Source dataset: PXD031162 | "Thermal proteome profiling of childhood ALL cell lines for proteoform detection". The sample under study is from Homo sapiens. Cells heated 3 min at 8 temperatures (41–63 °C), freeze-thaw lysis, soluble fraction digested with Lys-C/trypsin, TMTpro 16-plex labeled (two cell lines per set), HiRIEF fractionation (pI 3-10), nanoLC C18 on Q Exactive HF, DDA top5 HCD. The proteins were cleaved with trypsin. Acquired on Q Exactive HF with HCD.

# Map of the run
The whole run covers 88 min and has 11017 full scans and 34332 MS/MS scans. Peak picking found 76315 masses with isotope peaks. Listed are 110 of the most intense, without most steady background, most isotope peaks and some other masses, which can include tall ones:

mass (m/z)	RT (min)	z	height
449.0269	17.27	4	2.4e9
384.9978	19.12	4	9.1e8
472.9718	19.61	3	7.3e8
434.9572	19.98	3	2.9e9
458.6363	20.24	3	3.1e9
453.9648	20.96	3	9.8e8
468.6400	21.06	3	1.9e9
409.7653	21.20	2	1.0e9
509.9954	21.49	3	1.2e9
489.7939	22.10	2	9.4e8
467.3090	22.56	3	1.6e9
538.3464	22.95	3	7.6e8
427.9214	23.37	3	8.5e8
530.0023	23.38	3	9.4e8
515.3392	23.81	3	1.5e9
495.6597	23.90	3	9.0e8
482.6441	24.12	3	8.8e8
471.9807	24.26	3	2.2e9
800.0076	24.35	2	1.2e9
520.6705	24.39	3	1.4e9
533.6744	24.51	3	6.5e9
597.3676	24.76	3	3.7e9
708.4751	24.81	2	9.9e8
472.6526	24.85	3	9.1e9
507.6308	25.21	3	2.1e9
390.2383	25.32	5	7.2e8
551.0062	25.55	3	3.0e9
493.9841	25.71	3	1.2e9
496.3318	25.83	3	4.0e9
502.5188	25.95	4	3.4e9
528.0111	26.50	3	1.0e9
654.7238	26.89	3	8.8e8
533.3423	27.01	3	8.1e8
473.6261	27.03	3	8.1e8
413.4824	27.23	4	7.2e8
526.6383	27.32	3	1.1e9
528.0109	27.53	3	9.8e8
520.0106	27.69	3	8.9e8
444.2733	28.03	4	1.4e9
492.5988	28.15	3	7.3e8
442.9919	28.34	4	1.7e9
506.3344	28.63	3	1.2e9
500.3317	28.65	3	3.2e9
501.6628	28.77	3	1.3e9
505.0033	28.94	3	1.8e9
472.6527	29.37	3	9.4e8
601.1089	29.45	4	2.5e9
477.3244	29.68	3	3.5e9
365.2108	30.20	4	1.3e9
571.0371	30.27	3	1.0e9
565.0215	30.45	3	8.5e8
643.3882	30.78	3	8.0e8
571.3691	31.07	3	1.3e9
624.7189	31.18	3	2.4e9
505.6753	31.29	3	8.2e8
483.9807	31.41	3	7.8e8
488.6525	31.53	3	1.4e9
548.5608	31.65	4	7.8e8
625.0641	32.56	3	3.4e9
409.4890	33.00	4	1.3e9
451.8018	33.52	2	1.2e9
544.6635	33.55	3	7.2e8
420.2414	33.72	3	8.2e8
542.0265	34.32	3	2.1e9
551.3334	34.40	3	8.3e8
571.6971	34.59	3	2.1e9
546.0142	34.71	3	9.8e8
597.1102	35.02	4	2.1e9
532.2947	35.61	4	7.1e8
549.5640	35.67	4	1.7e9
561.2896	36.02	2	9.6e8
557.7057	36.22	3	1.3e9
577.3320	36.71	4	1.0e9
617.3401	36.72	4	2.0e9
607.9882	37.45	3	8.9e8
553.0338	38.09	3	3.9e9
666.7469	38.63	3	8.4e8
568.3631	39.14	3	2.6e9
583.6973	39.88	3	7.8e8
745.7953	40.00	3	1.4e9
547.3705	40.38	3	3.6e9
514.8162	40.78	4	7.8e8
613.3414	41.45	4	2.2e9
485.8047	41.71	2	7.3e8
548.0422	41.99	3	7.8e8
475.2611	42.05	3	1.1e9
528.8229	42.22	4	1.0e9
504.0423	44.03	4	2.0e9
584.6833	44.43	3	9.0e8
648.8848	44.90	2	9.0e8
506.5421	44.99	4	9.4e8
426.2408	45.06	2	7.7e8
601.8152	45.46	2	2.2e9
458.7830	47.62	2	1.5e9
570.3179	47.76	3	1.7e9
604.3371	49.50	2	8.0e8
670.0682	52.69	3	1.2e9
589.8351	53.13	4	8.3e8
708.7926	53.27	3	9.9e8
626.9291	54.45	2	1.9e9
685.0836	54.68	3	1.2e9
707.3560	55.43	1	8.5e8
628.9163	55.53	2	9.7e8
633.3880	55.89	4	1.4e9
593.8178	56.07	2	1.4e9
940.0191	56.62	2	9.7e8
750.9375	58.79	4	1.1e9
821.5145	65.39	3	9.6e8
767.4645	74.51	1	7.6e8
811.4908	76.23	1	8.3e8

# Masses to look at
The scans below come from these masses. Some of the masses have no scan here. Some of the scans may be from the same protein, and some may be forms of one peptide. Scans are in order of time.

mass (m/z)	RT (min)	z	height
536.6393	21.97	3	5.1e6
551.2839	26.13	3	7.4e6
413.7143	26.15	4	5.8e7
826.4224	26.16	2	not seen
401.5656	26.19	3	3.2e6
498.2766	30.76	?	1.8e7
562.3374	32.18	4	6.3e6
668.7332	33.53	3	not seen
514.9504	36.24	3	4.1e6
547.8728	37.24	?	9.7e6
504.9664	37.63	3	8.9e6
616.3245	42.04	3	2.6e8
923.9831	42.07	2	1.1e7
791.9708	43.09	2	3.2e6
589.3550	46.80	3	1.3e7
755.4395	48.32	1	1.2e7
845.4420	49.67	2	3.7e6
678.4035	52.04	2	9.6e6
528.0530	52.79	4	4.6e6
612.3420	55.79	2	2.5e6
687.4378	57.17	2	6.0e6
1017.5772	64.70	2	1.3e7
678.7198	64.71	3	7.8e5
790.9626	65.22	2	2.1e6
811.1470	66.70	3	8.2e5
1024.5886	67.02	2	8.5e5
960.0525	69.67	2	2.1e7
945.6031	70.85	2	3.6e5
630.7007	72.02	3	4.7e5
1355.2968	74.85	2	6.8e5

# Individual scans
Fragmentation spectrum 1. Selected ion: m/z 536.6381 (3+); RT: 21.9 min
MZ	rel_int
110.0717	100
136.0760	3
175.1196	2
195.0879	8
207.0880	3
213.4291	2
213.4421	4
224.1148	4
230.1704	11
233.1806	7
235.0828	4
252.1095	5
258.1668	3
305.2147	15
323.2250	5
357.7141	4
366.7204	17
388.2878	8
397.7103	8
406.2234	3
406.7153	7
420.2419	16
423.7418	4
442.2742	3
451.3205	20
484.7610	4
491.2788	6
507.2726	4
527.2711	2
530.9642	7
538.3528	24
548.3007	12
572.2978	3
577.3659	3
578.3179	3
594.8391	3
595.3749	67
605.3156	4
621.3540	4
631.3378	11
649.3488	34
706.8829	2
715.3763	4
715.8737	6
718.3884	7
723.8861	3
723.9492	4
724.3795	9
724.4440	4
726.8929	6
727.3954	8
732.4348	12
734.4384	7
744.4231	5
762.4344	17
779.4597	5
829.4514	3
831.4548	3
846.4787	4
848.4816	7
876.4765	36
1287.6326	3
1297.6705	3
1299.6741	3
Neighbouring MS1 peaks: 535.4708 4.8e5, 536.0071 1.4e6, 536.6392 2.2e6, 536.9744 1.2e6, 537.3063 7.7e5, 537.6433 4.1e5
Identified fragments: {"451.3205": "y1", "538.3528": "y2", "595.3749": "y3", "732.4348": "y4", "366.7204": "y4++", "846.4787": "y5", "423.7418": "y5++", "594.8391": "y9++", "420.2419": "b1", "491.2788": "b2", "548.3007": "b3", "649.3488": "b4", "762.4344": "b5", "876.4765": "b6", "507.2726": "b7++", "577.3659": "y3-H2O", "357.7141": "y4-H2O++", "829.4514": "y5-NH3", "631.3378": "b4-H2O", "744.4231": "b5-H2O", "527.2711": "b8-NH3++", "621.3540": "a4", "734.4384": "a5", "848.4816": "a6", "530.9642": "parent-NH3+++", "195.0879": "internal-HG", "224.1148": "internal-NH-CO", "252.1095": "internal-NH", "110.0717": "immonium H", "305.2147": "cleaved tag"}
Putative peptide: [+304.2071]-DAGTLNHGSK[+304.2071]
Assignment confidence: 0.99
Source protein: Serine/threonine-protein kinase PAK 1 (PAK1, Q13153)

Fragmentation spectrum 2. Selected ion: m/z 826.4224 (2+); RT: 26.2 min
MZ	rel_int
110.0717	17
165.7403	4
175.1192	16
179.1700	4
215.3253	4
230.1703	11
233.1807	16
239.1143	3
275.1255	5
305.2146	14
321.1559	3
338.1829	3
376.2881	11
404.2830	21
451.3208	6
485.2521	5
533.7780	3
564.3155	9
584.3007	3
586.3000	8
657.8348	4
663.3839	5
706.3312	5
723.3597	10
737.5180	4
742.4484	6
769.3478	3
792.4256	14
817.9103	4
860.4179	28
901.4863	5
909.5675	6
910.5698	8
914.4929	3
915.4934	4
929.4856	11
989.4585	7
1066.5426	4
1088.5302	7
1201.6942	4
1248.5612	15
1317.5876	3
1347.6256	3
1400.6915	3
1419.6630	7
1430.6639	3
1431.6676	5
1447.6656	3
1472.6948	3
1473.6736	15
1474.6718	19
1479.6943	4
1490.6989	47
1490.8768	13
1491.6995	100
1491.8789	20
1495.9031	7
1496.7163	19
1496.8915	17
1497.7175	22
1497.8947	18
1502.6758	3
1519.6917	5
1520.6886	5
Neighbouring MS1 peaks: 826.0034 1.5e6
Identified fragments: {"175.1192": "y1", "338.1829": "y2", "485.2521": "y3", "586.3000": "y4", "723.3597": "y5", "860.4179": "y6", "989.4585": "y7", "1088.5302": "y8", "1248.5612": "y9", "404.2830": "b1", "564.3155": "b2", "663.3839": "b3", "792.4256": "b4", "929.4856": "b5", "1066.5426": "b6", "533.7780": "b6++", "584.3007": "b7++", "657.8348": "b8++", "321.1559": "y2-NH3", "706.3312": "y5-NH3", "376.2881": "a1", "901.4863": "a5", "817.9103": "parent-NH3++", "110.0717": "immonium H", "305.2146": "cleaved tag"}
Putative peptide: [+304.2071]-VC[+57.0215]VEHHTFYR
Assignment confidence: 0.99
Source protein: Band 4.1-like protein 2 (EPB41L2, O43491)

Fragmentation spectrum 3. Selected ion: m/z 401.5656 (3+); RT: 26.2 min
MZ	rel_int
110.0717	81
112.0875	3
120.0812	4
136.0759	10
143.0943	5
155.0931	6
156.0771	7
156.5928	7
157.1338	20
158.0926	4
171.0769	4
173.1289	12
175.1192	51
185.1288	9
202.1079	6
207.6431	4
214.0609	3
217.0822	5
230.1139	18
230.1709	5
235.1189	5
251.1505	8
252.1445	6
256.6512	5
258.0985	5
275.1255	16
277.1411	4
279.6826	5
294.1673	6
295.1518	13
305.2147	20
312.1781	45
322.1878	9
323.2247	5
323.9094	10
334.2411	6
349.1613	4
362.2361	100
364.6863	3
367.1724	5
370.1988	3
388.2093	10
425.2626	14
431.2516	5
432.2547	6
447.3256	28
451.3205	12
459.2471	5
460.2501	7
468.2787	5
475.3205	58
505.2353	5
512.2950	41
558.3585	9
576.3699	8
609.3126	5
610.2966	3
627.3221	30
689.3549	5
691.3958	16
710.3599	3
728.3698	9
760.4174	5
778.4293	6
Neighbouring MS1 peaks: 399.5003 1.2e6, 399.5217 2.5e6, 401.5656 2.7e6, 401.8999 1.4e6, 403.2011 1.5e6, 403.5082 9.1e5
Identified fragments: {"175.1192": "y1", "312.1781": "y2", "156.5928": "y2++", "425.2626": "y3", "512.2950": "y4", "256.6512": "y4++", "627.3221": "y5", "728.3698": "y6", "364.6863": "y6++", "362.2361": "b1", "475.3205": "b2", "576.3699": "b3", "691.3958": "b4", "778.4293": "b5", "158.0926": "y1-NH3", "294.1673": "y2-H2O", "295.1518": "y2-NH3", "609.3126": "y5-H2O", "610.2966": "y5-NH3", "710.3599": "y6-H2O", "558.3585": "b3-H2O", "760.4174": "b5-H2O", "334.2411": "a1", "447.3256": "a2", "217.0822": "internal-TD", "251.1505": "internal-IH", "110.0717": "immonium H", "112.0875": "immonium R-NH3", "305.2147": "cleaved tag"}
Putative peptide: [+304.2071]-GLTDSIHR
Assignment confidence: 0.99
Source protein: Leukocyte surface antigen CD53 (CD53, P19397)

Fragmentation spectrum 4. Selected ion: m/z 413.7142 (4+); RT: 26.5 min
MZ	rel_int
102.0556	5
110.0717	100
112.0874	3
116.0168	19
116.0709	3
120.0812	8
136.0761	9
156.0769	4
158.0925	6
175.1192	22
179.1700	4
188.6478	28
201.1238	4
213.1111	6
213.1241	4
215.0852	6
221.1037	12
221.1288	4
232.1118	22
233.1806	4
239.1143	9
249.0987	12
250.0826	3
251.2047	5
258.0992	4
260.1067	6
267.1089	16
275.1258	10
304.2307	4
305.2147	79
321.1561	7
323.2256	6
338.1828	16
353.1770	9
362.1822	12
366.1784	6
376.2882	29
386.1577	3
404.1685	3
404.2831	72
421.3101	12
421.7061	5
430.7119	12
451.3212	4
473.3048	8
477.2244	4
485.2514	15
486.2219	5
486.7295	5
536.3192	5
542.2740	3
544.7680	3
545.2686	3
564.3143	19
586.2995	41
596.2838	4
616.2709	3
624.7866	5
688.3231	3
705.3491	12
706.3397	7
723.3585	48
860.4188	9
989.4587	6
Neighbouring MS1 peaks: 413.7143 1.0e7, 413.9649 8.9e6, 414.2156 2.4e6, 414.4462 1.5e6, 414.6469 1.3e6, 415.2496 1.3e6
The same neutral mass as scan 2, at another charge and at about the same time. Recurring here: scan 2's b2, y1, y2, y3, y4, y5, y6 and y7.
Identified fragments: {"175.1192": "y1", "338.1828": "y2", "485.2514": "y3", "586.2995": "y4", "723.3585": "y5", "362.1822": "y5++", "860.4188": "y6", "430.7119": "y6++", "989.4587": "y7", "544.7680": "y8++", "624.7866": "y9++", "404.2831": "b1", "564.3143": "b2", "158.0925": "y1-NH3", "321.1561": "y2-NH3", "705.3491": "y5-H2O", "353.1770": "y5-H2O++", "421.7061": "y6-H2O++", "616.2709": "y9-NH3++", "376.2882": "a1", "536.3192": "a2", "221.1037": "internal-HT-H2O", "232.1118": "internal-C[+57.0215]V-CO", "239.1143": "internal-HT", "249.0987": "internal-EH-H2O", "260.1067": "internal-C[+57.0215]V", "267.1089": "internal-EH", "275.1258": "internal-HH", "366.1784": "internal-VEH", "386.1577": "internal-EHH-H2O", "404.1685": "internal-EHH", "102.0556": "immonium E", "110.0717": "immonium H", "112.0874": "immonium R-NH3", "120.0812": "immonium F", "136.0761": "immonium Y", "305.2147": "cleaved tag", "545.2686": "y8++ isotope"}
Putative peptide: [+304.2071]-VC[+57.0215]VEHHTFYR
Assignment confidence: 0.99
Source protein: Band 4.1-like protein 2 (EPB41L2, O43491)

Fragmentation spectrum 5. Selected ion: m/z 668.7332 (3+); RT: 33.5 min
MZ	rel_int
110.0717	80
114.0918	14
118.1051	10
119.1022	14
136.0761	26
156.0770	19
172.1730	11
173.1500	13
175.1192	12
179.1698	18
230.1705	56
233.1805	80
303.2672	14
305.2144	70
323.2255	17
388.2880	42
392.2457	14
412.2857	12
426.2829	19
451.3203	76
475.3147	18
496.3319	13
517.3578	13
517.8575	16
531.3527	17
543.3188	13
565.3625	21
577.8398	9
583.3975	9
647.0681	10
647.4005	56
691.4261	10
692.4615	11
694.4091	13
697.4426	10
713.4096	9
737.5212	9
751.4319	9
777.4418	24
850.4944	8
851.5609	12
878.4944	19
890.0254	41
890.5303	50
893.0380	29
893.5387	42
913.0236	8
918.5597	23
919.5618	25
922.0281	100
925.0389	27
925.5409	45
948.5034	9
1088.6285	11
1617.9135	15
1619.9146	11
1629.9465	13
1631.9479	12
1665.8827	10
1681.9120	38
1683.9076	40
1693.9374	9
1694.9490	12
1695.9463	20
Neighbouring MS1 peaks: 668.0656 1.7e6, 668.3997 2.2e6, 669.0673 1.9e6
Identified fragments: {"451.3203": "y1", "565.3625": "y2", "694.4091": "y3", "737.5212": "b1", "851.5609": "b2", "426.2829": "b2++", "531.3527": "b4++", "777.4418": "y4-CH4SO", "878.4944": "y5-CH4SO", "1088.6285": "y7-CH4SO", "647.0681": "parent-CH4SO+++", "305.2144": "cleaved tag", "647.4005": "parent-CH4SO+++ isotope"}
Putative peptide: [+304.2071]-K[+304.2071]NPLTM[+15.9949]ENK[+304.2071] picked at isotope +1
Assignment confidence: 0.80
Source protein: Zinc finger MYM-type protein 2 (ZMYM2, Q9UBW7), if the peptide is right

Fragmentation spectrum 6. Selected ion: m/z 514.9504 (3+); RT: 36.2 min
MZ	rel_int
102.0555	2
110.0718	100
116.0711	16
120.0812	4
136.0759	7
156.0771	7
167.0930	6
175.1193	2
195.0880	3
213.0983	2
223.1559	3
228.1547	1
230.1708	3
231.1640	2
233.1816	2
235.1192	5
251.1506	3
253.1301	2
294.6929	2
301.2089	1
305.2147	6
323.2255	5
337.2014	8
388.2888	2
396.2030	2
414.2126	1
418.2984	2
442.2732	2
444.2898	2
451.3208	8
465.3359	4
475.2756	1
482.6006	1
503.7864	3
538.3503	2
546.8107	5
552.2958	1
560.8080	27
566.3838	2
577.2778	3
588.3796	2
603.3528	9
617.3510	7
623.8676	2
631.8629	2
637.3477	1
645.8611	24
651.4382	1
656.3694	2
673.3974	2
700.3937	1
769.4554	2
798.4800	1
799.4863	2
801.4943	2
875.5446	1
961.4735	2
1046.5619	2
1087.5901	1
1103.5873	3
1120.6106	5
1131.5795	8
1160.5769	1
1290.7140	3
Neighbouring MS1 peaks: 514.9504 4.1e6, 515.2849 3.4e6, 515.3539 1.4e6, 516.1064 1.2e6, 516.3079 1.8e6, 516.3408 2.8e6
Identified fragments: {"116.0711": "y1", "253.1301": "y2", "231.1640": "b1++", "673.3974": "b3", "337.2014": "b3++", "475.2756": "b5++", "503.7864": "b6++", "1120.6106": "b7", "560.8080": "b7++", "617.3510": "b8++", "1290.7140": "b9", "645.8611": "b9++", "235.1192": "y2-H2O", "577.2778": "y6-NH3", "656.3694": "b3-NH3", "769.4554": "b4-NH3", "1103.5873": "b7-NH3", "552.2958": "b7-NH3++", "637.3477": "b9-NH3++", "167.0930": "internal-GH-CO", "195.0880": "internal-GH", "110.0718": "immonium H", "136.0759": "immonium Y", "305.2147": "cleaved tag"}
Putative peptide: [+304.2071]-RPDLYGNLGHP
Assignment confidence: 0.99
Source protein: Deaminated glutathione amidase (NIT1, Q86X76)

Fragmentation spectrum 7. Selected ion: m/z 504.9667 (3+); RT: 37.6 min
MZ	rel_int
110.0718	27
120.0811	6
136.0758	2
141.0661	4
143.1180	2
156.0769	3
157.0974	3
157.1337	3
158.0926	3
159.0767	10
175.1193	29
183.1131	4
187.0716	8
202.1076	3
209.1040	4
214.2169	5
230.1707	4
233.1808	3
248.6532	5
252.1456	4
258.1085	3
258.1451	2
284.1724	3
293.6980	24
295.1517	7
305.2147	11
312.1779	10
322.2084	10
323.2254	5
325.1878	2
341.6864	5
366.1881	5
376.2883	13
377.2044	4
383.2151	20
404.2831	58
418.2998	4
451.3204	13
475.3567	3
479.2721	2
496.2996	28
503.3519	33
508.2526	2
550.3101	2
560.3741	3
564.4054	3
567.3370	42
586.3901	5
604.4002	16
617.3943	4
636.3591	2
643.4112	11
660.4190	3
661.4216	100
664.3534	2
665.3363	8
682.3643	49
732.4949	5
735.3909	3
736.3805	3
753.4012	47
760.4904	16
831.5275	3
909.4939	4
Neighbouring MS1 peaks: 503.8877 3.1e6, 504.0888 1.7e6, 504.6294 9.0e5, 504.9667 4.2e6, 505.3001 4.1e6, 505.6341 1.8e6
Identified fragments: {"175.1193": "y1", "312.1779": "y2", "383.2151": "y3", "496.2996": "y4", "248.6532": "y4++", "567.3370": "y5", "284.1724": "y5++", "682.3643": "y6", "341.6864": "y6++", "753.4012": "y7", "377.2044": "y7++", "909.4939": "y9", "404.2831": "b1", "503.3519": "b2", "604.4002": "b3", "661.4216": "b4", "760.4904": "b5", "831.5275": "b6", "158.0926": "y1-NH3", "295.1517": "y2-NH3", "366.1881": "y3-NH3", "479.2721": "y4-NH3", "550.3101": "y5-NH3", "665.3363": "y6-NH3", "736.3805": "y7-NH3", "586.3901": "b3-H2O", "643.4112": "b4-H2O", "376.2883": "a1", "475.3567": "a2", "732.4949": "a5", "141.0661": "internal-TG-H2O", "157.0974": "internal-GV", "159.0767": "internal-TG", "187.0716": "internal-AN[+0.9840]", "209.1040": "internal-AH", "258.1085": "internal-AN[+0.9840]A", "258.1451": "internal-VTG", "110.0718": "immonium H", "305.2147": "cleaved tag"}
Putative peptide: [+304.2071]-VVTGVAN[+0.9840]ALAHR
Assignment confidence: 0.99
Source protein: Hemoglobin fetal subunit beta (P02081, Bos taurus) (or a close relative), a common contaminant

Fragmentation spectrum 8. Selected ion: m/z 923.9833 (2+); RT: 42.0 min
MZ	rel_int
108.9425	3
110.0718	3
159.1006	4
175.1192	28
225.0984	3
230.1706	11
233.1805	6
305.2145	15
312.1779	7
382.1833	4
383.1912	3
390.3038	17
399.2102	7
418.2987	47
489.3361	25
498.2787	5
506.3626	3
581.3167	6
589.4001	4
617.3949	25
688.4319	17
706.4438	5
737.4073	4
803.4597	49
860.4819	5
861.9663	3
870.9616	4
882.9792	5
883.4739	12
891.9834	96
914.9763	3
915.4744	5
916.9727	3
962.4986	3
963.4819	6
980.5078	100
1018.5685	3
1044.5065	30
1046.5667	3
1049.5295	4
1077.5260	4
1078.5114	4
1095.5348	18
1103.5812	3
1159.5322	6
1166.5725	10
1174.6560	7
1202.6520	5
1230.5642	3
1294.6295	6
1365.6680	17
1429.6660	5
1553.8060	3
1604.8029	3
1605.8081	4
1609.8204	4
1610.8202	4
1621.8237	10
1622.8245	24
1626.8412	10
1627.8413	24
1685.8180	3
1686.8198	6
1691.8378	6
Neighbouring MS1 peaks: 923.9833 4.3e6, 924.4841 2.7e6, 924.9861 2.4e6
Identified fragments: {"175.1192": "y1", "312.1779": "y2", "399.2102": "y3", "498.2787": "y4", "1044.5065": "y9", "1159.5322": "y10", "1230.5642": "y11", "1429.6660": "y13", "418.2987": "b1", "489.3361": "b2", "617.3949": "b3", "688.4319": "b4", "803.4597": "b5", "860.4819": "b6", "1046.5667": "b7", "1103.5812": "b8", "1202.6520": "b9", "382.1833": "y3-NH3", "581.3167": "y5-CH4SO", "737.4073": "y7-CH4SO", "980.5078": "y9-CH4SO", "1095.5348": "y10-CH4SO", "1166.5725": "y11-CH4SO", "1294.6295": "y12-CH4SO", "1365.6680": "y13-CH4SO", "390.3038": "a1", "589.4001": "a3", "1018.5685": "a7", "1174.6560": "a9", "891.9834": "parent-CH4SO++", "914.9763": "parent-H2O++", "915.4744": "parent-NH3++", "110.0718": "immonium H", "305.2145": "cleaved tag"}
Putative peptide: [+304.2071]-LAQAN[+0.9840]GWGVM[+15.9949]VSHR
Assignment confidence: 0.99
Source protein: Alpha-enolase (ENO1, P06733)

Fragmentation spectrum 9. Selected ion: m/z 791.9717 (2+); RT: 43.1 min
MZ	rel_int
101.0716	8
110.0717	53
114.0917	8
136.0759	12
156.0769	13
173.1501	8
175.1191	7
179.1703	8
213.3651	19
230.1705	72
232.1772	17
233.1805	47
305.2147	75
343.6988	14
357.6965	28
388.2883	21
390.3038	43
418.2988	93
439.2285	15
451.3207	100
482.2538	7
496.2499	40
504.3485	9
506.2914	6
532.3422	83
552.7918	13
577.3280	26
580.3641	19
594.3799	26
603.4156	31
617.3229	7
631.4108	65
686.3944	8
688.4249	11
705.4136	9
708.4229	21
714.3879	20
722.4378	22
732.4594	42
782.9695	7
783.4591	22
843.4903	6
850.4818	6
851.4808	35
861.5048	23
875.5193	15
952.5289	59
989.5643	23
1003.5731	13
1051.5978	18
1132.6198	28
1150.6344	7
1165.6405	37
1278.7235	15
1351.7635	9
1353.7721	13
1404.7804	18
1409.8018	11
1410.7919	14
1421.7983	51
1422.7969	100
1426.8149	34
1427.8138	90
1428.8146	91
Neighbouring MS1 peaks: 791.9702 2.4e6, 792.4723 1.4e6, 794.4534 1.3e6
Identified fragments: {"451.3207": "y1", "594.3799": "y2", "722.4378": "y3", "851.4808": "y4", "952.5289": "y5", "1051.5978": "y6", "1165.6405": "y7", "418.2988": "b1", "532.3422": "b2", "631.4108": "b3", "732.4594": "b4", "861.5048": "b5", "989.5643": "b6", "1132.6198": "b7", "705.4136": "y3-NH3", "843.4903": "b5-H2O", "390.3038": "a1", "504.3485": "a2", "603.4156": "a3", "782.9695": "parent-H2O++", "783.4591": "parent-NH3++", "101.0716": "immonium Q", "305.2147": "cleaved tag"}
Putative peptide: [+304.2071]-LNVTEQE[+14.0157]K[+304.2071]
Assignment confidence: 0.85
Source protein: Alpha-enolase (ENO1, P06733)

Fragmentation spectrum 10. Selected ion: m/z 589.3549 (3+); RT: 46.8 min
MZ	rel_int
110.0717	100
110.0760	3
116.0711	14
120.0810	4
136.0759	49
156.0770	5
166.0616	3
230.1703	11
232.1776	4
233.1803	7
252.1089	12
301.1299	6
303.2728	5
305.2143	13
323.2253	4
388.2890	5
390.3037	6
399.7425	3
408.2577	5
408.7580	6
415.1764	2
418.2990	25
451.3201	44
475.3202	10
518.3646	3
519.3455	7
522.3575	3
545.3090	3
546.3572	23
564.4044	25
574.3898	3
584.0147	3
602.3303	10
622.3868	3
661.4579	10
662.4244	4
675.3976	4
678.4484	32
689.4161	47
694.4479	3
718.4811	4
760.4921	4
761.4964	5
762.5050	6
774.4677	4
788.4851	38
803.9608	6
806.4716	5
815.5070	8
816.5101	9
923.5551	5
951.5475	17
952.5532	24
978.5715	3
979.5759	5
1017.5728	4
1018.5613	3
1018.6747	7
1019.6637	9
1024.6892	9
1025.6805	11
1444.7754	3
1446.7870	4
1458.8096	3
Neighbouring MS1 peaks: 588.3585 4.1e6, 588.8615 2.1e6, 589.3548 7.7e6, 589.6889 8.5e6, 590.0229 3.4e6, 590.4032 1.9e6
Identified fragments: {"451.3201": "y1", "564.4044": "y2", "678.4484": "y3", "815.5070": "y4", "408.2577": "y4++", "978.5715": "y5", "418.2990": "b1", "475.3202": "b2", "546.3572": "b3", "689.4161": "b4", "788.4851": "b5", "951.5475": "b6", "399.7425": "y4-NH3++", "390.3037": "a1", "518.3646": "a3", "760.4921": "a5", "923.5551": "a6", "252.1089": "internal-HN", "301.1299": "internal-YH", "415.1764": "internal-YHN", "110.0717": "immonium H", "136.0759": "immonium Y", "305.2143": "cleaved tag"}
Putative peptide: [+304.2071]-IGAE[+14.0157]VYHNLK[+304.2071]
Assignment confidence: 0.90
Source protein: Alpha-enolase (ENO1, P06733)

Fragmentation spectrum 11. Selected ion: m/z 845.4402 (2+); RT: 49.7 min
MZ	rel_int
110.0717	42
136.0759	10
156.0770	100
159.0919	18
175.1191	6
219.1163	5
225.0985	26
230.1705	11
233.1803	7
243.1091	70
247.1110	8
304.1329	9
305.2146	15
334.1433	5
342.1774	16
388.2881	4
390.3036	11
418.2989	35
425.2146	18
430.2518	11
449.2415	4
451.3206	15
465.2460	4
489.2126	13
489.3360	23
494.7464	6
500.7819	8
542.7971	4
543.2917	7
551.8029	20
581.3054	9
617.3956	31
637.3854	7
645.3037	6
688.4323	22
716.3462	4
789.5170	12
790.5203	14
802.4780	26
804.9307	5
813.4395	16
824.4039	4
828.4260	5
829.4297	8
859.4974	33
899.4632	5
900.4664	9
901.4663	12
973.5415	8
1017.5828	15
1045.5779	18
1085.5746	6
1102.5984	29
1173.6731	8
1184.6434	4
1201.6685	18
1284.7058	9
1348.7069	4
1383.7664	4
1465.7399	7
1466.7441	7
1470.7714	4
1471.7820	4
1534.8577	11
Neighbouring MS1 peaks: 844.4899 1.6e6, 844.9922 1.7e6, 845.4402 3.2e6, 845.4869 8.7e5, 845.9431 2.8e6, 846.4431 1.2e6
Compared with scan 8, this peptide measures about 157.09 Da lighter. Recurring here: that scan's b1, b2, b3 and b4. Moved by the same mass: scan 8's b9 to 1045.5779 (b7 here).
Identified fragments: {"156.0770": "y1", "243.1091": "y2", "342.1774": "y3", "489.2126": "y4", "645.3037": "y6", "418.2989": "b1", "489.3360": "b2", "617.3956": "b3", "688.4323": "b4", "802.4780": "b5", "859.4974": "b6", "1045.5779": "b7", "1102.5984": "b8", "1201.6685": "b9", "1348.7069": "b10", "225.0985": "y2-H2O", "425.2146": "y4-CH4SO", "581.3054": "y6-CH4SO", "824.4039": "y8-CH4SO", "1085.5746": "b8-NH3", "1184.6434": "b9-NH3", "1284.7058": "b10-CH4SO", "1383.7664": "b11-CH4SO", "390.3036": "a1", "1017.5828": "a7", "1173.6731": "a9", "813.4395": "parent-CH4SO++", "219.1163": "internal-VM[+15.9949]-CO", "247.1110": "internal-VM[+15.9949]", "304.1329": "internal-GVM[+15.9949]", "334.1433": "internal-M[+15.9949]VS", "110.0717": "immonium H", "159.0919": "immonium W", "305.2146": "cleaved tag"}
Putative peptide: [+304.2071]-LAQANGWGVM[+15.9949]VSH
Assignment confidence: 0.99
Source protein: Alpha-enolase (ENO1, P06733)

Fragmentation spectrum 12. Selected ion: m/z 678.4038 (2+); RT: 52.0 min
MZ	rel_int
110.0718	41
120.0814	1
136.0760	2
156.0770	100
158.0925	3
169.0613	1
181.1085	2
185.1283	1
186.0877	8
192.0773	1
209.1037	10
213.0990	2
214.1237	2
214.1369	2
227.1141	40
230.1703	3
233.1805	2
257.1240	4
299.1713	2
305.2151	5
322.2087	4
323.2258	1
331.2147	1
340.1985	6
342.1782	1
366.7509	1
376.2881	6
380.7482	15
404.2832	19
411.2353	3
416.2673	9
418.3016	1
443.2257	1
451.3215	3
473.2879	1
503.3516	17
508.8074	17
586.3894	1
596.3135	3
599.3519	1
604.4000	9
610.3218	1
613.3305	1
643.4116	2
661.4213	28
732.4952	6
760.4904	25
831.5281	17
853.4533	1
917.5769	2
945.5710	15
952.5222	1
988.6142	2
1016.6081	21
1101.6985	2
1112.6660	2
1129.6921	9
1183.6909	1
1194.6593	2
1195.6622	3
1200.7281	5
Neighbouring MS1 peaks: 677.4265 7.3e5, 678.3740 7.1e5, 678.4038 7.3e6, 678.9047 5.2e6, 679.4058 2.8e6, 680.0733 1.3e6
Compared with scan 7, this peptide measures about 157.09 Da lighter. The peaks in common include that scan's b1, b2, b3, b4, b5 and b6. Moved by the same mass: that scan's y7 to 596.3135 (y6 here).
Identified fragments: {"156.0770": "y1", "227.1141": "y2", "340.1985": "y3", "411.2353": "y4", "596.3135": "y6", "853.4533": "y9", "952.5222": "y10", "404.2832": "b1", "503.3516": "b2", "604.4000": "b3", "661.4213": "b4", "760.4904": "b5", "831.5281": "b6", "945.5710": "b7", "1016.6081": "b8", "1129.6921": "b9", "1200.7281": "b10", "209.1037": "y2-H2O", "586.3894": "b3-H2O", "643.4116": "b4-H2O", "1112.6660": "b9-NH3", "376.2881": "a1", "732.4952": "a5", "917.5769": "a7", "988.6142": "a8", "1101.6985": "a9", "158.0925": "internal-AN-CO", "185.1283": "internal-AL", "186.0877": "internal-AN", "257.1240": "internal-ANA", "299.1713": "internal-NAL", "342.1782": "internal-GVAN", "110.0718": "immonium H", "305.2151": "cleaved tag"}
Putative peptide: [+304.2071]-VVTGVANALAH
Assignment confidence: 0.99
Source protein: Hemoglobin fetal subunit beta (P02081, Bos taurus) (or a close relative), a common contaminant

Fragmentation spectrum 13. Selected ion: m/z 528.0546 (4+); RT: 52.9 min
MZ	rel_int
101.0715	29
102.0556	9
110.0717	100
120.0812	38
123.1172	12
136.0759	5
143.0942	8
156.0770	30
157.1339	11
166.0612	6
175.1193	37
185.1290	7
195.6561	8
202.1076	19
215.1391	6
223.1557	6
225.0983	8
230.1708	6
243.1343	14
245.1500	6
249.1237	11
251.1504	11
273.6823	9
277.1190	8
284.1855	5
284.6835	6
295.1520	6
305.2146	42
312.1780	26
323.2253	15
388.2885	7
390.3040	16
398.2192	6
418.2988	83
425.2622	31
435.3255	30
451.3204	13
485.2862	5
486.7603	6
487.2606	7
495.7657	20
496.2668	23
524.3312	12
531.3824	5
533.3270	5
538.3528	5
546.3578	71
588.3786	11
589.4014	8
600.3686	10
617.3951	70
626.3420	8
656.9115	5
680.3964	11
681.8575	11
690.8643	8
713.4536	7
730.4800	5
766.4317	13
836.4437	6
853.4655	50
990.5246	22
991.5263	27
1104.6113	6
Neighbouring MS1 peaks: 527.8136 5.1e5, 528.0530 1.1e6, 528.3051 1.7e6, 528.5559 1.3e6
Identified fragments: {"175.1193": "y1", "312.1780": "y2", "425.2622": "y3", "524.3312": "y4", "766.4317": "y6", "853.4655": "y7", "990.5246": "y8", "495.7657": "y8++", "418.2988": "b1", "546.3578": "b2", "617.3951": "b3", "730.4800": "b4", "295.1520": "y2-NH3", "836.4437": "y7-NH3", "486.7603": "y8-H2O++", "600.3686": "b3-NH3", "713.4536": "b4-NH3", "390.3040": "a1", "589.4014": "a3", "157.1339": "internal-AL-CO", "185.1290": "internal-AL", "215.1391": "internal-LE-CO", "223.1557": "internal-LH-CO", "225.0983": "internal-HS", "243.1343": "internal-LE", "249.1237": "internal-EF-CO", "251.1504": "internal-LH", "277.1190": "internal-EF", "398.2192": "internal-FLH", "101.0715": "immonium Q", "102.0556": "immonium E", "110.0717": "immonium H", "120.0812": "immonium F", "305.2146": "cleaved tag", "487.2606": "y8-H2O++ isotope", "496.2668": "y8++ isotope", "991.5263": "y8 isotope"}
Putative peptide: [+304.2071]-LQALEFLHSNQVIHR
Assignment confidence: 0.99
Source protein: Serine/threonine-protein kinase PAK 1 (PAK1, Q13153)

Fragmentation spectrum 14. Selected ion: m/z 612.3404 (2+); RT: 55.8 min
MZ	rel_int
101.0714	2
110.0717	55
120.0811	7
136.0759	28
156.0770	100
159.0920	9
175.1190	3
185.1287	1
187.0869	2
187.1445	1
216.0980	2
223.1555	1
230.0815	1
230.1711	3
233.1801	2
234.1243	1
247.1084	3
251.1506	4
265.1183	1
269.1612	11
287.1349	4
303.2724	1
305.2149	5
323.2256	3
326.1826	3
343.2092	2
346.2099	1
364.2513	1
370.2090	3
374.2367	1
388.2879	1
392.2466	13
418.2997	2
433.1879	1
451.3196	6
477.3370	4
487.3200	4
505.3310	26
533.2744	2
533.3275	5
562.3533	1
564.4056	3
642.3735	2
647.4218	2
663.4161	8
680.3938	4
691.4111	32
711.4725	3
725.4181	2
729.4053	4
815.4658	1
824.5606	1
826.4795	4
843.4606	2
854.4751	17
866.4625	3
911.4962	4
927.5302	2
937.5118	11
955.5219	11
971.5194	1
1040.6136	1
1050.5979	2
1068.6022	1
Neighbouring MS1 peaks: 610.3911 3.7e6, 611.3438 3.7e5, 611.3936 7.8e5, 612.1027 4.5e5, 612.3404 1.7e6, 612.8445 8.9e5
Identified fragments: {"156.0770": "y1", "269.1612": "y2", "370.2090": "y3", "533.2744": "y4", "392.2466": "b1", "505.3310": "b2", "691.4111": "b3", "854.4751": "b4", "955.5219": "b5", "1068.6022": "b6", "251.1506": "y2-H2O", "487.3200": "b2-H2O", "937.5118": "b5-H2O", "1050.5979": "b6-H2O", "364.2513": "a1", "477.3370": "a2", "663.4161": "a3", "826.4795": "a4", "927.5302": "a5", "1040.6136": "a6", "247.1084": "internal-YT-H2O", "265.1183": "internal-YT", "110.0717": "immonium H", "136.0759": "immonium Y", "159.0920": "immonium W", "305.2149": "cleaved tag"}
Putative peptide: [+304.2071]-SLWYTLH
Assignment confidence: 0.99
Source protein: GATOR2 complex protein MIOS (MIOS, Q9NXC5)

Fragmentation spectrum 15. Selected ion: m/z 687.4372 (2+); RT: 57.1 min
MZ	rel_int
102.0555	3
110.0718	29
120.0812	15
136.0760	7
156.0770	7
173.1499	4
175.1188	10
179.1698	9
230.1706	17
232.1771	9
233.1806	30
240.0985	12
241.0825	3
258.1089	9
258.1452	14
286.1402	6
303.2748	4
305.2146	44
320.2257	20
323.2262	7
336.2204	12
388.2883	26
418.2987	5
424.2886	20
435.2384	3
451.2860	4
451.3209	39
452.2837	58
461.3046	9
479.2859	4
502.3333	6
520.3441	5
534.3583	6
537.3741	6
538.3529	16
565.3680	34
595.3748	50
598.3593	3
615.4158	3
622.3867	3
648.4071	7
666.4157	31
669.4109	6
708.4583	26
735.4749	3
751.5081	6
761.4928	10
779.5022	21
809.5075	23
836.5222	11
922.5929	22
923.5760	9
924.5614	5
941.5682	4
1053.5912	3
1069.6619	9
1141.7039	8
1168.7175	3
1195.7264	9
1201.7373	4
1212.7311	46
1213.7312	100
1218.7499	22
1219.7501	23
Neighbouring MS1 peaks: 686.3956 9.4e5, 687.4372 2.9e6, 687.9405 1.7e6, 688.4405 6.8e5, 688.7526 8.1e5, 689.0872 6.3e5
Identified fragments: {"451.3209": "y1", "538.3529": "y2", "595.3748": "y3", "708.4583": "y4", "809.5075": "y5", "922.5929": "y6", "452.2837": "b1", "565.3680": "b2", "666.4157": "b3", "779.5022": "b4", "836.5222": "b5", "520.3441": "y2-H2O", "648.4071": "b3-H2O", "761.4928": "b4-H2O", "424.2886": "a1", "537.3741": "a2", "751.5081": "a4", "258.1452": "internal-LGS", "120.0812": "immonium F", "305.2146": "cleaved tag"}
Putative peptide: [+304.2071]-FLTLGSK[+304.2071]
Assignment confidence: 0.99
Source protein: Band 4.1-like protein 2 (EPB41L2, O43491) (or a close relative)

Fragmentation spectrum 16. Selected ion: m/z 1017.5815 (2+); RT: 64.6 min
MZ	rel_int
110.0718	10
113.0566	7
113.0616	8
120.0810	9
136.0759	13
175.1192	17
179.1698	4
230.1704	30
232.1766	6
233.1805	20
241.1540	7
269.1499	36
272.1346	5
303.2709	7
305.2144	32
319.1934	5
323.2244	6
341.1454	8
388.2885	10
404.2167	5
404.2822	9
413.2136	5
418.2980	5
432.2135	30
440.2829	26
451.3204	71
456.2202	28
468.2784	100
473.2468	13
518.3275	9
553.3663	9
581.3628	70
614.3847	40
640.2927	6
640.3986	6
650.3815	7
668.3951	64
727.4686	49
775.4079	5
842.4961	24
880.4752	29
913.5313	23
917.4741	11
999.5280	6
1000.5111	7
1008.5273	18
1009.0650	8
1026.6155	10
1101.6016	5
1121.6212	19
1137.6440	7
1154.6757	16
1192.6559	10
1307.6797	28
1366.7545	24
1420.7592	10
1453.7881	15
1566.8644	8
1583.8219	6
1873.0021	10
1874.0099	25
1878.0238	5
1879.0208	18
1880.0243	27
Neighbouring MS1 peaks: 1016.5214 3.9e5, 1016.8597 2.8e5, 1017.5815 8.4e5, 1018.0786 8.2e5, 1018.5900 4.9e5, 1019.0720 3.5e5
Identified fragments: {"451.3204": "y1", "614.3847": "y2", "727.4686": "y3", "842.4961": "y4", "913.5313": "y5", "1026.6155": "y6", "1154.6757": "y7", "1366.7545": "y9", "1453.7881": "y10", "1566.8644": "y11", "468.2784": "b1", "581.3628": "b2", "668.3951": "b3", "880.4752": "b5", "1008.5273": "b6", "1121.6212": "b7", "1192.6559": "b8", "1307.6797": "b9", "1420.7592": "b10", "1583.8219": "b11", "1137.6440": "y7-NH3", "650.3815": "b3-H2O", "440.2829": "a1", "553.3663": "a2", "640.3986": "a3", "1009.0650": "parent-NH3++", "341.1454": "internal-PDQ", "640.2927": "internal-PDQLAD", "136.0759": "immonium Y", "305.2144": "cleaved tag"}
Putative peptide: [+304.2071]-YISPDQLADLYK[+304.2071]
Assignment confidence: 0.90
Source protein: Alpha-enolase (ENO1, P06733)

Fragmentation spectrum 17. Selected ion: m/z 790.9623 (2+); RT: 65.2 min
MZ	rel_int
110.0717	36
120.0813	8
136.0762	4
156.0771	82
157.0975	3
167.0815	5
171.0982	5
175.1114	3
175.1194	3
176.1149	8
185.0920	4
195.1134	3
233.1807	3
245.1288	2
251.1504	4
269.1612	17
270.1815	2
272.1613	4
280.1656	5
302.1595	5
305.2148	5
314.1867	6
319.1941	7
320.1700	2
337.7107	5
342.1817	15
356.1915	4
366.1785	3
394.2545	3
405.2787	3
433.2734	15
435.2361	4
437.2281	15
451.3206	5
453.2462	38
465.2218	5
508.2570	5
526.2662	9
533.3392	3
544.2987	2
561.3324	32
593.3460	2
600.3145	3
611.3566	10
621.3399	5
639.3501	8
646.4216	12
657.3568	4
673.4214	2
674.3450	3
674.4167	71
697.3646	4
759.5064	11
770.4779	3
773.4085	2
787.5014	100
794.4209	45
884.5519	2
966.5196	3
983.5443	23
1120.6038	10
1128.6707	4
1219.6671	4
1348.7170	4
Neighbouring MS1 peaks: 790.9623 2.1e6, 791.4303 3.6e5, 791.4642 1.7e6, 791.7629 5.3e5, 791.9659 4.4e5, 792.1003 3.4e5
Identified fragments: {"156.0771": "y1", "269.1612": "y2", "356.1915": "y3", "453.2462": "y4", "600.3145": "y5", "697.3646": "y6", "794.4209": "y7", "433.2734": "b1", "561.3324": "b2", "674.4167": "b3", "787.5014": "b4", "884.5519": "b5", "1128.6707": "b7", "251.1504": "y2-H2O", "435.2361": "y4-H2O", "770.4779": "b4-NH3", "405.2787": "a1", "533.3392": "a2", "646.4216": "a3", "759.5064": "a4", "157.0975": "internal-PS-CO", "167.0815": "internal-PS-H2O", "185.0920": "internal-PS", "195.1134": "internal-PP", "245.1288": "internal-PF", "342.1817": "internal-PPF", "526.2662": "internal-PPFPS", "639.3501": "internal-PPFPSL", "110.0717": "immonium H", "120.0813": "immonium F", "305.2148": "cleaved tag"}
Putative peptide: [+304.2071]-QQLLPPFPSLH
Assignment confidence: 0.99
Source protein: Histone-lysine N-methyltransferase EHMT1 (EHMT1, Q9H9B1)

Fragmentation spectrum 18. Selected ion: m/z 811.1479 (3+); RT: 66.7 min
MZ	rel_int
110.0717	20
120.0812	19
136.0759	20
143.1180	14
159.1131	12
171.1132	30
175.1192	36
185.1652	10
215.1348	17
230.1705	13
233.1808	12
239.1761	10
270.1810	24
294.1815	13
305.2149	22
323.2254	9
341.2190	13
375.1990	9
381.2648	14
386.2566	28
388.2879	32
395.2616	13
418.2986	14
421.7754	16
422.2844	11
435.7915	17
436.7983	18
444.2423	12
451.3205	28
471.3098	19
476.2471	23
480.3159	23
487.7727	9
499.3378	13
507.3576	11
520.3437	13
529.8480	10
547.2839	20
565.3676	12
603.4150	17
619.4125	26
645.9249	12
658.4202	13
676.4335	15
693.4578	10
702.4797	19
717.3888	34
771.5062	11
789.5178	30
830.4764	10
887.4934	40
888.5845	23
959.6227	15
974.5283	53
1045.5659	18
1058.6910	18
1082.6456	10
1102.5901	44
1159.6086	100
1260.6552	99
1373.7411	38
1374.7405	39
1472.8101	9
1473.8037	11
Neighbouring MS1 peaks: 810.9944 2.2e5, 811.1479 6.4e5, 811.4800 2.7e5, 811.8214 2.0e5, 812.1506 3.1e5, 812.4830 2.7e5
Identified fragments: {"175.1192": "y1", "375.1990": "y3", "476.2471": "y4", "547.2839": "y5", "717.3888": "y7", "830.4764": "y8", "887.4934": "y9", "974.5283": "y10", "487.7727": "y10++", "1045.5659": "y11", "1102.5901": "y12", "1159.6086": "y13", "1260.6552": "y14", "1373.7411": "y15", "1472.8101": "y16", "619.4125": "b3", "676.4335": "b4", "789.5178": "b5", "395.2616": "b5++", "888.5845": "b6", "959.6227": "b7", "480.3159": "b7++", "1058.6910": "b8", "529.8480": "b8++", "658.4202": "b4-H2O", "771.5062": "b5-H2O", "386.2566": "b5-H2O++", "435.7915": "b6-H2O++", "471.3098": "b7-H2O++", "159.1131": "a2", "143.1180": "internal-GL-CO", "171.1132": "internal-GL", "270.1810": "internal-GLV", "341.2190": "internal-GLVA", "603.4150": "internal-K[+304.2071]GL", "702.4797": "internal-VK[+304.2071]GL", "305.2149": "cleaved tag", "1374.7405": "y15 isotope", "1473.8037": "y16 isotope"}
Putative peptide: SVK[+304.2071]GLVAVITGGASGLGLATAER
Assignment confidence: 0.99
Source protein: 3-hydroxyacyl-CoA dehydrogenase type-2 (HSD17B10, Q99714)

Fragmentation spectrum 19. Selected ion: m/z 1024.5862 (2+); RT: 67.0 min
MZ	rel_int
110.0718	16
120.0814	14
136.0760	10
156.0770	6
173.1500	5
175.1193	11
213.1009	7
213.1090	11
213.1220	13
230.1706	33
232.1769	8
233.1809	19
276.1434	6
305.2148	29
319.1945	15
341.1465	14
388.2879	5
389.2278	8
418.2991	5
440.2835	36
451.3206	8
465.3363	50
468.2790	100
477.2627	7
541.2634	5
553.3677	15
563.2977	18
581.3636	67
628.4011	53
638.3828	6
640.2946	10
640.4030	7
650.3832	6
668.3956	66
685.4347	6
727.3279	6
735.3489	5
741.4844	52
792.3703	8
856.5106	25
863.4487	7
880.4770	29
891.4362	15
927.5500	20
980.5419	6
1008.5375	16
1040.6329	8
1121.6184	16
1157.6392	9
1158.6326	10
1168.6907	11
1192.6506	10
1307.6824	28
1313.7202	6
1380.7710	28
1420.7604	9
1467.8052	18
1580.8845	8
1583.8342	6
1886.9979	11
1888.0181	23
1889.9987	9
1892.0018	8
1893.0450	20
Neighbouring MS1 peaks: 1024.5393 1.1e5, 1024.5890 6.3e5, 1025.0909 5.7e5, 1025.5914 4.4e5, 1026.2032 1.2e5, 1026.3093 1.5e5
Identified fragments: none
Putative peptide: unassigned

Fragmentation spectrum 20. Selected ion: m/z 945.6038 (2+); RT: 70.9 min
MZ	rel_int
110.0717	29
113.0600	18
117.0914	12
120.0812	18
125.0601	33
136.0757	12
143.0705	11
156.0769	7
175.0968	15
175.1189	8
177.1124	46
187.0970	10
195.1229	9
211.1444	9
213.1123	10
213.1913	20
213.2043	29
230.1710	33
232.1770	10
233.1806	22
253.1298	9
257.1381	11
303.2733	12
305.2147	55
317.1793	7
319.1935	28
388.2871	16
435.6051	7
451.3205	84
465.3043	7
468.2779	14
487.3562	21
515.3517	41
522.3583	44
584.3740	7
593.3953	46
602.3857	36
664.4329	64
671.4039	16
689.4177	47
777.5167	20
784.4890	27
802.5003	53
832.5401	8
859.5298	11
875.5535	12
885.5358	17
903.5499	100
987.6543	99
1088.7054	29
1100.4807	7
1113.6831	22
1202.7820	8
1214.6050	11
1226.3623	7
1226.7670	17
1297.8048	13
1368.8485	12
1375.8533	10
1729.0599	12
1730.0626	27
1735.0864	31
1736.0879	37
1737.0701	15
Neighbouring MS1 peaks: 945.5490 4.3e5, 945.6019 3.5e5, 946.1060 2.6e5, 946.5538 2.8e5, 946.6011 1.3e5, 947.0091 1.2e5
Identified fragments: {"451.3205": "y1", "522.3583": "y2", "593.3953": "y3", "664.4329": "y4", "777.5167": "y5", "987.6543": "y7", "1088.7054": "y8", "1375.8533": "y11", "515.3517": "b2", "602.3857": "b3", "689.4177": "b4", "802.5003": "b5", "903.5499": "b6", "1113.6831": "b8", "1226.7670": "b9", "1297.8048": "b10", "1368.8485": "b11", "584.3740": "b3-H2O", "671.4039": "b4-H2O", "784.4890": "b5-H2O", "885.5358": "b6-H2O", "487.3562": "a2", "875.5535": "a6", "211.1444": "internal-PL", "305.2147": "cleaved tag"}
Putative peptide: [+304.2071]-PLSSLTPLIAAAK[+304.2071]
Assignment confidence: 0.99
Source protein: Serine/threonine-protein kinase PAK 1 (PAK1, Q13153)

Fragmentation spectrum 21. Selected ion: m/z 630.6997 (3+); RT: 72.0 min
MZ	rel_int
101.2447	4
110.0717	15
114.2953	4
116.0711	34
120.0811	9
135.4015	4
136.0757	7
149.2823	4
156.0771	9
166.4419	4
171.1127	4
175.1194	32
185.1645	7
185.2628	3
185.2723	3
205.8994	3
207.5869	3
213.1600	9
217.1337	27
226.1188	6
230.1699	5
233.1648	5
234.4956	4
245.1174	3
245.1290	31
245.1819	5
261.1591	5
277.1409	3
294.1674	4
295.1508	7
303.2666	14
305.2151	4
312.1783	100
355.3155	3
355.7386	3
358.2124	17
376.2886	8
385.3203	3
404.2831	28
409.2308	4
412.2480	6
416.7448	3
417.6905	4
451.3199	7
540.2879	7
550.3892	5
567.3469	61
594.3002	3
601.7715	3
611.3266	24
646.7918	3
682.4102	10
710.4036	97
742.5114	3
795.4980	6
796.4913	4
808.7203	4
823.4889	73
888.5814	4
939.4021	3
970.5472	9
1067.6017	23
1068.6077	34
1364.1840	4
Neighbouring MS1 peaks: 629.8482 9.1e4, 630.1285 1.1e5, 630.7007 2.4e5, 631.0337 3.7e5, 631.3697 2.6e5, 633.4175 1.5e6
Identified fragments: {"175.1194": "y1", "312.1783": "y2", "540.2879": "y4", "611.3266": "y5", "412.2480": "y7++", "970.5472": "y8", "404.2831": "b1", "567.3469": "b2", "710.4036": "b3", "823.4889": "b4", "1067.6017": "b6", "294.1674": "y2-H2O", "295.1508": "y2-NH3", "594.3002": "y5-NH3", "376.2886": "a1", "682.4102": "a3", "795.4980": "a4", "171.1127": "internal-VA", "185.1645": "internal-LV-CO", "213.1600": "internal-LV", "217.1337": "internal-PF-CO", "233.1648": "internal-FL-CO", "245.1290": "internal-PF", "261.1591": "internal-FL", "358.2124": "internal-LPF", "110.0717": "immonium H", "120.0811": "immonium F", "136.0757": "immonium Y", "305.2151": "cleaved tag"}
Putative peptide: [+304.2071]-VYE[+14.0157]LPFLVALDHR
Assignment confidence: 0.85
Source protein: Diacylglycerol lipase-beta (DAGLB, Q8NCG7)

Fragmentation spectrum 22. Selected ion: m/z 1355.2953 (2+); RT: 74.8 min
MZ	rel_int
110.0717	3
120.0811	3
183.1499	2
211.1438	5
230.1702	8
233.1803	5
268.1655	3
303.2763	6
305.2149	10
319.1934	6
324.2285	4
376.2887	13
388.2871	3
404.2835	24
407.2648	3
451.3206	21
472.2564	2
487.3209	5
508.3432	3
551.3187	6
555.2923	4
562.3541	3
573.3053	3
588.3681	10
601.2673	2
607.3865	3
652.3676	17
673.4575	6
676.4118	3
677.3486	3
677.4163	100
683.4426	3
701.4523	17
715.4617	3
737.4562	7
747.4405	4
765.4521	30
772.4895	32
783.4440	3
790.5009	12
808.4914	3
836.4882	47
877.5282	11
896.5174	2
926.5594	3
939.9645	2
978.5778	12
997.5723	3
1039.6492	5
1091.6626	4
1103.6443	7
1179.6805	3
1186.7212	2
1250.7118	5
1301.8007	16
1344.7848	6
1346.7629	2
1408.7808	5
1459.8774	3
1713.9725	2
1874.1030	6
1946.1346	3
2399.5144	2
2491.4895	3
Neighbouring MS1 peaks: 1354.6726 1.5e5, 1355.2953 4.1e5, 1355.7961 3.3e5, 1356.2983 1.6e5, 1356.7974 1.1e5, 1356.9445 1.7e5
Identified fragments: {"451.3206": "y1", "677.4163": "y3", "790.5009": "y4", "877.5282": "y5", "978.5778": "y6", "1091.6626": "y7", "1301.8007": "y9", "1459.8774": "y11", "1874.1030": "y15", "404.2835": "b1", "551.3187": "b2", "652.3676": "b3", "765.4521": "b4", "836.4882": "b5", "1103.6443": "b8", "1250.7118": "b9", "1408.7808": "b11", "562.3541": "y2-H2O", "772.4895": "y4-H2O", "487.3209": "b2-CH4SO", "588.3681": "b3-CH4SO", "701.4523": "b4-CH4SO", "747.4405": "b4-H2O", "926.5594": "b7-CH4SO", "1039.6492": "b8-CH4SO", "1186.7212": "b9-CH4SO", "1344.7848": "b11-CH4SO", "376.2887": "a1", "737.4562": "a4", "808.4914": "a5", "183.1499": "internal-PL-CO", "211.1438": "internal-PL", "268.1655": "internal-PGL", "324.2285": "internal-PLL", "472.2564": "internal-PGLFG", "573.3053": "internal-PGLFGT", "120.0811": "immonium F", "305.2149": "cleaved tag"}
Putative peptide: [+304.2071]-VM[+15.9949]TIAPGLFGTPLLTSLPEK[+304.2071]
Assignment confidence: 0.99
Source protein: 3-hydroxyacyl-CoA dehydrogenase type-2 (HSD17B10, Q99714)

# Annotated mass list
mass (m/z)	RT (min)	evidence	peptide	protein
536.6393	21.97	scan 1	[+304.2071]-DAGTLNHGSK[+304.2071]	PAK1
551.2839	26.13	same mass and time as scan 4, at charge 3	[+304.2071]-VC[+57.0215]VEHHTFYR	EPB41L2
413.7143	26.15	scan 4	[+304.2071]-VC[+57.0215]VEHHTFYR	EPB41L2
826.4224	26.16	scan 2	[+304.2071]-VC[+57.0215]VEHHTFYR	EPB41L2
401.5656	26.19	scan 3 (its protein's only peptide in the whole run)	[+304.2071]-GLTDSIHR	CD53 (rests on one peptide)
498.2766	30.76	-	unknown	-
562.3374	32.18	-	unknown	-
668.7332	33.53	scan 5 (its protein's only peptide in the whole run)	[+304.2071]-K[+304.2071]NPLTM[+15.9949]ENK[+304.2071] picked at isotope +1 (uncertain)	ZMYM2, if the peptide is right (rests on one peptide)
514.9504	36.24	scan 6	[+304.2071]-RPDLYGNLGHP	NIT1
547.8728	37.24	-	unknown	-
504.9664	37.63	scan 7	[+304.2071]-VVTGVAN[+0.9840]ALAHR	Hemoglobin fetal subunit beta (P02081) of Bos taurus (or a close relative), a contaminant
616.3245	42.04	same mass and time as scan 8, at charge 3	[+304.2071]-LAQAN[+0.9840]GWGVM[+15.9949]VSHR	ENO1
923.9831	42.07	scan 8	[+304.2071]-LAQAN[+0.9840]GWGVM[+15.9949]VSHR	ENO1
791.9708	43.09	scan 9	[+304.2071]-LNVTEQE[+14.0157]K[+304.2071]	ENO1
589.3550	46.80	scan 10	[+304.2071]-IGAE[+14.0157]VYHNLK[+304.2071]	ENO1
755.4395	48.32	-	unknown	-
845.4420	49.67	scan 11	[+304.2071]-LAQANGWGVM[+15.9949]VSH	ENO1
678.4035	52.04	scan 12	[+304.2071]-VVTGVANALAH	Hemoglobin fetal subunit beta (P02081) of Bos taurus (or a close relative), a contaminant
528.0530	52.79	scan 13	[+304.2071]-LQALEFLHSNQVIHR	PAK1
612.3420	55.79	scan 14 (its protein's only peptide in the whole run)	[+304.2071]-SLWYTLH	MIOS (rests on one peptide)
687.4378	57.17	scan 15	[+304.2071]-FLTLGSK[+304.2071]	EPB41L2 (or a close relative)
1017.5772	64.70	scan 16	[+304.2071]-YISPDQLADLYK[+304.2071]	ENO1
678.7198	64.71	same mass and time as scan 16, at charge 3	[+304.2071]-YISPDQLADLYK[+304.2071]	ENO1
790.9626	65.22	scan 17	[+304.2071]-QQLLPPFPSLH	EHMT1
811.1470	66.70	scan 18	SVK[+304.2071]GLVAVITGGASGLGLATAER	HSD17B10
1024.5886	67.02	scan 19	unknown	-
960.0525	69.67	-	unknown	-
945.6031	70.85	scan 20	[+304.2071]-PLSSLTPLIAAAK[+304.2071]	PAK1
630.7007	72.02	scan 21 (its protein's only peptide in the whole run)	[+304.2071]-VYE[+14.0157]LPFLVALDHR	DAGLB (rests on one peptide)
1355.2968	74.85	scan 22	[+304.2071]-VM[+15.9949]TIAPGLFGTPLLTSLPEK[+304.2071]	HSD17B10

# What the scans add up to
- Scans 1, 13 and 20: 3 peptides of Serine/threonine-protein kinase PAK 1 (PAK1, Q13153). These scans cover residues 30-39, 374-388 and 526-538 of its 545 residues.
- Scans 2, 4 and 15: 2 peptides of Band 4.1-like protein 2 (EPB41L2, O43491). These scans cover residues 487-496 and 508-514 of its 1005 residues. 1 of the peptides could also come from a close relative.
- Scans 7 and 12: 2 peptides of Hemoglobin fetal subunit beta (P02081, Bos taurus), a common contaminant. These scans cover residues 132-143 of its 145 residues.
- Scans 8, 9, 10, 11 and 16: 5 peptides of Alpha-enolase (ENO1, P06733). These scans cover residues 82-89, 184-193, 270-281 and 359-372 of its 434 residues.
- Scans 18 and 22: 2 peptides of 3-hydroxyacyl-CoA dehydrogenase type-2 (HSD17B10, Q99714). These scans cover residues 7-29 and 193-212 of its 261 residues.